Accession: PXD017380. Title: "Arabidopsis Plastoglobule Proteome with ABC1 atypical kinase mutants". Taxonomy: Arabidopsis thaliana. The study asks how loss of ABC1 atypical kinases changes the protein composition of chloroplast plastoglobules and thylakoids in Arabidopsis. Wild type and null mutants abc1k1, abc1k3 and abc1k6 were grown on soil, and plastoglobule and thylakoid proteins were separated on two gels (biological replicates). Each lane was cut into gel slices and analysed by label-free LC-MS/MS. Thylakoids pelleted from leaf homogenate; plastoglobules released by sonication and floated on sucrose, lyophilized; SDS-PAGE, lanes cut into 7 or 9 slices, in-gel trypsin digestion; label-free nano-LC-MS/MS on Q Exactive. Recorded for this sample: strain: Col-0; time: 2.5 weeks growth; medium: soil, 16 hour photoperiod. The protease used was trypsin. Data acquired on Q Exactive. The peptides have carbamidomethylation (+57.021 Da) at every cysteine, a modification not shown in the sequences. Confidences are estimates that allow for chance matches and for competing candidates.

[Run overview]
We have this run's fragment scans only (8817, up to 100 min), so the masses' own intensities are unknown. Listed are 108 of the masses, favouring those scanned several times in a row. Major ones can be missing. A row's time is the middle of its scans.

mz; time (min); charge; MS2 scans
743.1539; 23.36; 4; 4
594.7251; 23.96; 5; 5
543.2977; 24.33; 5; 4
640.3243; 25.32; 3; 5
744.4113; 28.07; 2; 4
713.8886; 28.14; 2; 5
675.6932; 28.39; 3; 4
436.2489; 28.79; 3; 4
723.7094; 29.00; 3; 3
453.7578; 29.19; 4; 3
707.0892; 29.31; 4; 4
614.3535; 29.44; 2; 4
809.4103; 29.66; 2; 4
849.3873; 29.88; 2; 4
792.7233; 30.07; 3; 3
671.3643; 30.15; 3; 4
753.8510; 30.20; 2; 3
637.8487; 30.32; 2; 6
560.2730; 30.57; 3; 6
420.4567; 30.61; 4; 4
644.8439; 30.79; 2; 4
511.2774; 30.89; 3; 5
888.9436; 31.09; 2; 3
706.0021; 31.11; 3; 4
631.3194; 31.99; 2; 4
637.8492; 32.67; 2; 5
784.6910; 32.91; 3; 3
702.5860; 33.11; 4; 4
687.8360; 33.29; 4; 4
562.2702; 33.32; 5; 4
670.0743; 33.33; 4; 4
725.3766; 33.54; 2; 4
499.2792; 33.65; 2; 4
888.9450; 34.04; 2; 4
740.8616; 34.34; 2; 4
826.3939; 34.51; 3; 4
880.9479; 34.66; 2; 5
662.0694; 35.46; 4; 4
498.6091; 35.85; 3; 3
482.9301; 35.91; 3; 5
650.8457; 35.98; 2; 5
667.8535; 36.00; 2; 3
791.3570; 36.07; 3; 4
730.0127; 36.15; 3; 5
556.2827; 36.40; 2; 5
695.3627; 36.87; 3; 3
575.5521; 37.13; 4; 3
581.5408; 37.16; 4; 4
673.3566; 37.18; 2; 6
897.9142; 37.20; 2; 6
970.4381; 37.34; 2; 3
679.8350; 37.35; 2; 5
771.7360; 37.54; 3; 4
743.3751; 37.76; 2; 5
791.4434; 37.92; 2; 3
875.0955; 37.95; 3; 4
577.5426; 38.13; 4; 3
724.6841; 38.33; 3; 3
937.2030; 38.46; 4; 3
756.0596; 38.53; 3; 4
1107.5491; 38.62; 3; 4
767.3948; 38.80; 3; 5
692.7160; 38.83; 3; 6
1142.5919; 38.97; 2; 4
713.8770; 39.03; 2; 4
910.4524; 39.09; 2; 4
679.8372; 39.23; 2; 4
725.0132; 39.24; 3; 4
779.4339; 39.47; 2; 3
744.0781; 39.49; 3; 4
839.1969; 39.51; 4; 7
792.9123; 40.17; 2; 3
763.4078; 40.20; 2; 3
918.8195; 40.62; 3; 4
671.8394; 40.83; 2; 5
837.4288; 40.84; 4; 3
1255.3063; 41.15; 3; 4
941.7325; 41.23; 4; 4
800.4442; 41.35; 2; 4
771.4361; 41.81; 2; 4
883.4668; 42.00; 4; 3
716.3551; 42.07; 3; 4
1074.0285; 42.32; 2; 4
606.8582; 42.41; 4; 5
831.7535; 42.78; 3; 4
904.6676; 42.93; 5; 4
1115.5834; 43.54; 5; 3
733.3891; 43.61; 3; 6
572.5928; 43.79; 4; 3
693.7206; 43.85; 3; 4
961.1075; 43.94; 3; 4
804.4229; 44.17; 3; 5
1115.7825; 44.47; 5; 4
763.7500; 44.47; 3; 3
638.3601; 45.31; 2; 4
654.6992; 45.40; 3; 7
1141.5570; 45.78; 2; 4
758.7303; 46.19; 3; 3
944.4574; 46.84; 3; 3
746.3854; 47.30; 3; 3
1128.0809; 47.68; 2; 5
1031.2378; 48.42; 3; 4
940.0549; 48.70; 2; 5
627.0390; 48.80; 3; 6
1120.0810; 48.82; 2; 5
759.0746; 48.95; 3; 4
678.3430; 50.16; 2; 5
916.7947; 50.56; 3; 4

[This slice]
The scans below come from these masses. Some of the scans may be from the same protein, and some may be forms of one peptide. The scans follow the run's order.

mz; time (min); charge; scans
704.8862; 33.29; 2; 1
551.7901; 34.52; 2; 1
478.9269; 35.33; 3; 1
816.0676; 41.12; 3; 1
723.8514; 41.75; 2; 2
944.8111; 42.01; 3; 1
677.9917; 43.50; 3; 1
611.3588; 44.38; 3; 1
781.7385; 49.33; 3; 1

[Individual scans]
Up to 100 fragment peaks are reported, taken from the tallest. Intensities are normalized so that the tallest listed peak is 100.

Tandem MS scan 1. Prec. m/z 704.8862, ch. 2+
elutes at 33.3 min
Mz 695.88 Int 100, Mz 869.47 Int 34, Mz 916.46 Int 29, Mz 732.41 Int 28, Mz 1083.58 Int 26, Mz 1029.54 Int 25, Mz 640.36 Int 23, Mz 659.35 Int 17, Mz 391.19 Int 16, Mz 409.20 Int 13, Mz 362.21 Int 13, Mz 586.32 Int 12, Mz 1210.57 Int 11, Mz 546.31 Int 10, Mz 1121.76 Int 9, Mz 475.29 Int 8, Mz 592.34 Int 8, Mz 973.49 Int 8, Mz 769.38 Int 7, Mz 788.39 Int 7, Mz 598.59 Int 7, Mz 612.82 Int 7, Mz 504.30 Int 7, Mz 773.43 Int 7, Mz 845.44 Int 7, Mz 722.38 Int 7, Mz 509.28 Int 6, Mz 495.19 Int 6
Explained peaks: 362.21 (y3+ +SQK) | 475.29 (y4+ +L) | 732.41 (y6+ +WA) | 869.47 (y7+ +H) | 1083.58 (y9+ +TL) | 640.36 (y11++ +PV) | 659.35 (b6-H2O+) | 845.44 (b7-H2O+) | 916.46 (b8-H2O+) | 1029.54 (b9-H2O+) | 695.88 (precursor-H2O++)
Best candidate: EPVTLHWALSQK, 99%

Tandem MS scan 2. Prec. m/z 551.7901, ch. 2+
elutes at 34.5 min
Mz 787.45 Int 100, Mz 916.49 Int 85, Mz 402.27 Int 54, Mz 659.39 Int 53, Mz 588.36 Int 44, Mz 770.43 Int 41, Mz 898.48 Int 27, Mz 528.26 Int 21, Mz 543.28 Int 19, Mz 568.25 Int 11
Explained peaks: 402.27 (y4+) | 588.36 (y5+ +W) | 659.39 (y6+ +A) | 787.45 (y7+ +Q) | 916.49 (y8+ +E) | 770.43 (y7-NH3+) | 898.48 (y8-H2O+) | 543.28 (precursor-NH3++)
Best candidate: WEQAWAAIK, 99%

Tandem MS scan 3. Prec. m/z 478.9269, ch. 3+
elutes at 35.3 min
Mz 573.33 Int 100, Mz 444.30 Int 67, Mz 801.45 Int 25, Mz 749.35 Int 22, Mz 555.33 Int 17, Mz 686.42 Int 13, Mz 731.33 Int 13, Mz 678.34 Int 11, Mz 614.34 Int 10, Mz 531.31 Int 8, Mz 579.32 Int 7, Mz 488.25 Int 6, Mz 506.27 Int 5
Explained peaks: 444.30 (y4+) | 573.33 (y5+ +E) | 686.42 (y6+ +I) | 801.45 (y7+ +D) | 506.27 (b5+) | 749.35 (b7+ +QD) | 555.33 (y5-H2O+) | 488.25 (b5-H2O+) | 731.33 (b7-H2O+)
Best candidate: LYGTAQDIEGVIR, 90%

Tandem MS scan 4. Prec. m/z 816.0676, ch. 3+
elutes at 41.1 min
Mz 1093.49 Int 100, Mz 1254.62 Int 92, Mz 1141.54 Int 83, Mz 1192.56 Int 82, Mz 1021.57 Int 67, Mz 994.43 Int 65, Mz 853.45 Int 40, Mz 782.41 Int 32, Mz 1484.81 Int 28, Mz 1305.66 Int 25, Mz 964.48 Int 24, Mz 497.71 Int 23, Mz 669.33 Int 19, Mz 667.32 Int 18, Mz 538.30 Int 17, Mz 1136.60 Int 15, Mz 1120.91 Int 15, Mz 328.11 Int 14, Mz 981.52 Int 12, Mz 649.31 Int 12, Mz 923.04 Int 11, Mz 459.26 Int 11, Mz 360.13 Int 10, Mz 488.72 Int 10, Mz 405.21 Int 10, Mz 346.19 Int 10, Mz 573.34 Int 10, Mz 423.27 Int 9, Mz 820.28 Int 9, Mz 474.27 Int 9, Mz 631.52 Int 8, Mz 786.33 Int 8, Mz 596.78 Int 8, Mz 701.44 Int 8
Explained peaks: 423.27 (y3+ +YIK) | 538.30 (y4+ +D) | 669.33 (y5+ +M) | 782.41 (y6+ +L) | 853.45 (y7+ +A) | 981.52 (y8+ +Q) | 1141.54 (y9+ +C) | 1254.62 (y10+ +I) | 667.32 (b6+) | 994.43 (b9+ +PDD) | 497.71 (b9++) | 1093.49 (b10+ +V) | 1192.56 (b11+ +V) | 596.78 (b11++) | 1305.66 (b12+ +I) | 964.48 (y8-NH3+) | 649.31 (b6-H2O+) | 488.72 (b9-H2O++)
Best candidate: LHNNTSPDDVVICQALMDYIK, 99%

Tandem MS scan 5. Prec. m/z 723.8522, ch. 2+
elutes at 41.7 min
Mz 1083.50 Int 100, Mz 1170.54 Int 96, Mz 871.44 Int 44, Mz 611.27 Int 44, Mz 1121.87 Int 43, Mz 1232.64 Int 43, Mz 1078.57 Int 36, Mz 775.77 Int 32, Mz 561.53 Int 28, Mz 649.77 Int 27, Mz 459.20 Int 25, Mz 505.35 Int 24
Explained peaks: 611.27 (y5+) | 871.44 (y7+ +FL) | 1083.50 (y9+ +PD) | 1170.54 (y10+ +S)
Best candidate: YLSPDFLSDFSR, 90%

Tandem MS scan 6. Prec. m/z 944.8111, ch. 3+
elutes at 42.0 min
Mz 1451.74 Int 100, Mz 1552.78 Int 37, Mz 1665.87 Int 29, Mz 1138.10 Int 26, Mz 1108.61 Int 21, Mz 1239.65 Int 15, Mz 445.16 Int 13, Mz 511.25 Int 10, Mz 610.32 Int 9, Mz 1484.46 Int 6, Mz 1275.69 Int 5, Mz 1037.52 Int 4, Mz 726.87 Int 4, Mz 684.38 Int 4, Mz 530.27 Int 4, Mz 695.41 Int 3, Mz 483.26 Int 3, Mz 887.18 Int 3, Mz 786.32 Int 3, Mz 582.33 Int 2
Explained peaks: 684.38 (y6+) | 1108.61 (y10+) | 1239.65 (y11+ +M) | 1451.74 (y13+ +PD) | 1552.78 (y14+ +T) | 1665.87 (y15+ +L) | 1138.10 (y22++) | 445.16 (b4+) | 511.25 (int. PDGAVA)
Best candidate: GEEEIPDGAVAVLTPDMPDVLSHVSVR, 90%

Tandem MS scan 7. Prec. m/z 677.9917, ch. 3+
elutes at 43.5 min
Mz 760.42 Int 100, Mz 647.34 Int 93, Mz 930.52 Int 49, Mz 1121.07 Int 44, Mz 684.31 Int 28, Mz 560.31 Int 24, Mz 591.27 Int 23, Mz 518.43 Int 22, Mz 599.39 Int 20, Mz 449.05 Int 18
Explained peaks: 560.31 (y5+) | 647.34 (y6+ +S) | 760.42 (y7+ +L) | 930.52 (y9+ +GI)
Best candidate: ICFATCFDSGILSDLQGK, 60%

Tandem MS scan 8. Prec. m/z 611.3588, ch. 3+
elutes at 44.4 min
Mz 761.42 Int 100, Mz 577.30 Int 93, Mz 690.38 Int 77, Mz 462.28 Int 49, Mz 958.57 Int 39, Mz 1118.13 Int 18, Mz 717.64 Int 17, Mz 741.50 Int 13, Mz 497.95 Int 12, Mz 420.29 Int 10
Explained peaks: 577.30 (y5+) | 690.38 (y6+ +L) | 761.42 (y7+ +A) | 958.57 (b8+)
Best candidate: LKDLLFLDLALDSTVR, 90%

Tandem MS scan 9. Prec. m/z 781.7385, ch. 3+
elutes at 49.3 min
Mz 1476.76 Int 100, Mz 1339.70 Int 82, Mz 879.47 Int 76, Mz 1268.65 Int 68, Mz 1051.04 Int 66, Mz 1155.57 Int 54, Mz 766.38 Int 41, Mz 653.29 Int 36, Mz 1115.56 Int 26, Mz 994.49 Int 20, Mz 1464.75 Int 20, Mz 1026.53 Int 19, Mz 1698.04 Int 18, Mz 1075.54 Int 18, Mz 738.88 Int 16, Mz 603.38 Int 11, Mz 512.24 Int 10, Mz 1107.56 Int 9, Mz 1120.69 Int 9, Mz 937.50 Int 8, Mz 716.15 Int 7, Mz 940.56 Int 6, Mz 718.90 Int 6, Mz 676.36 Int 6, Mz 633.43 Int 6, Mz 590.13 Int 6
Explained peaks: 653.29 (y5+) | 766.38 (y6+ +I) | 879.47 (y7+ +L) | 1026.53 (y8+ +F) | 1155.57 (y9+ +E) | 1268.65 (y10+ +I) | 1339.70 (y11+ +A) | 1476.76 (y12+ +H) | 738.88 (y12++) | 994.49 (y17++) | 1051.04 (y18++ +I) | 1115.56 (y19++ +E) | 1075.54 (b10+) | 1464.75 (b13+ +IEF)
Best candidate: LEIDDPAIHAIEFLIFDESR, 99%

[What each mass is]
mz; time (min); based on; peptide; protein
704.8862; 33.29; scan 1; EPVTLHWALSQK; GWD1
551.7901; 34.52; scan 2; WEQAWAAIK; GWD1
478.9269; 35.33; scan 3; LYGTAQDIEGVIR; GWD1
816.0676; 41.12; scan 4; LHNNTSPDDVVICQALMDYIK; GWD1
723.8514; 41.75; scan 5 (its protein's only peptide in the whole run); YLSPDFLSDFSR; PDP3 (rests on one peptide)
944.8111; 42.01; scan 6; GEEEIPDGAVAVLTPDMPDVLSHVSVR; GWD1
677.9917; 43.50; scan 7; ICFATCFDSGILSDLQGK (uncertain); GWD1, if the peptide is right
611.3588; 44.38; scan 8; LKDLLFLDLALDSTVR; GWD1
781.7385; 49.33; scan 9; LEIDDPAIHAIEFLIFDESR; GWD1

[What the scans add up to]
- Scans 1, 2, 3, 4, 6, 8 and 9: 7 peptides of Alpha-glucan water dikinase 1, chloroplastic (GWD1, Q9SAC6). These scans cover residues 165-184, 390-401, 631-651, 788-803, 982-1008, 1195-1203 and 1374-1386 of its 1399 residues. Scan 7 may belong here too.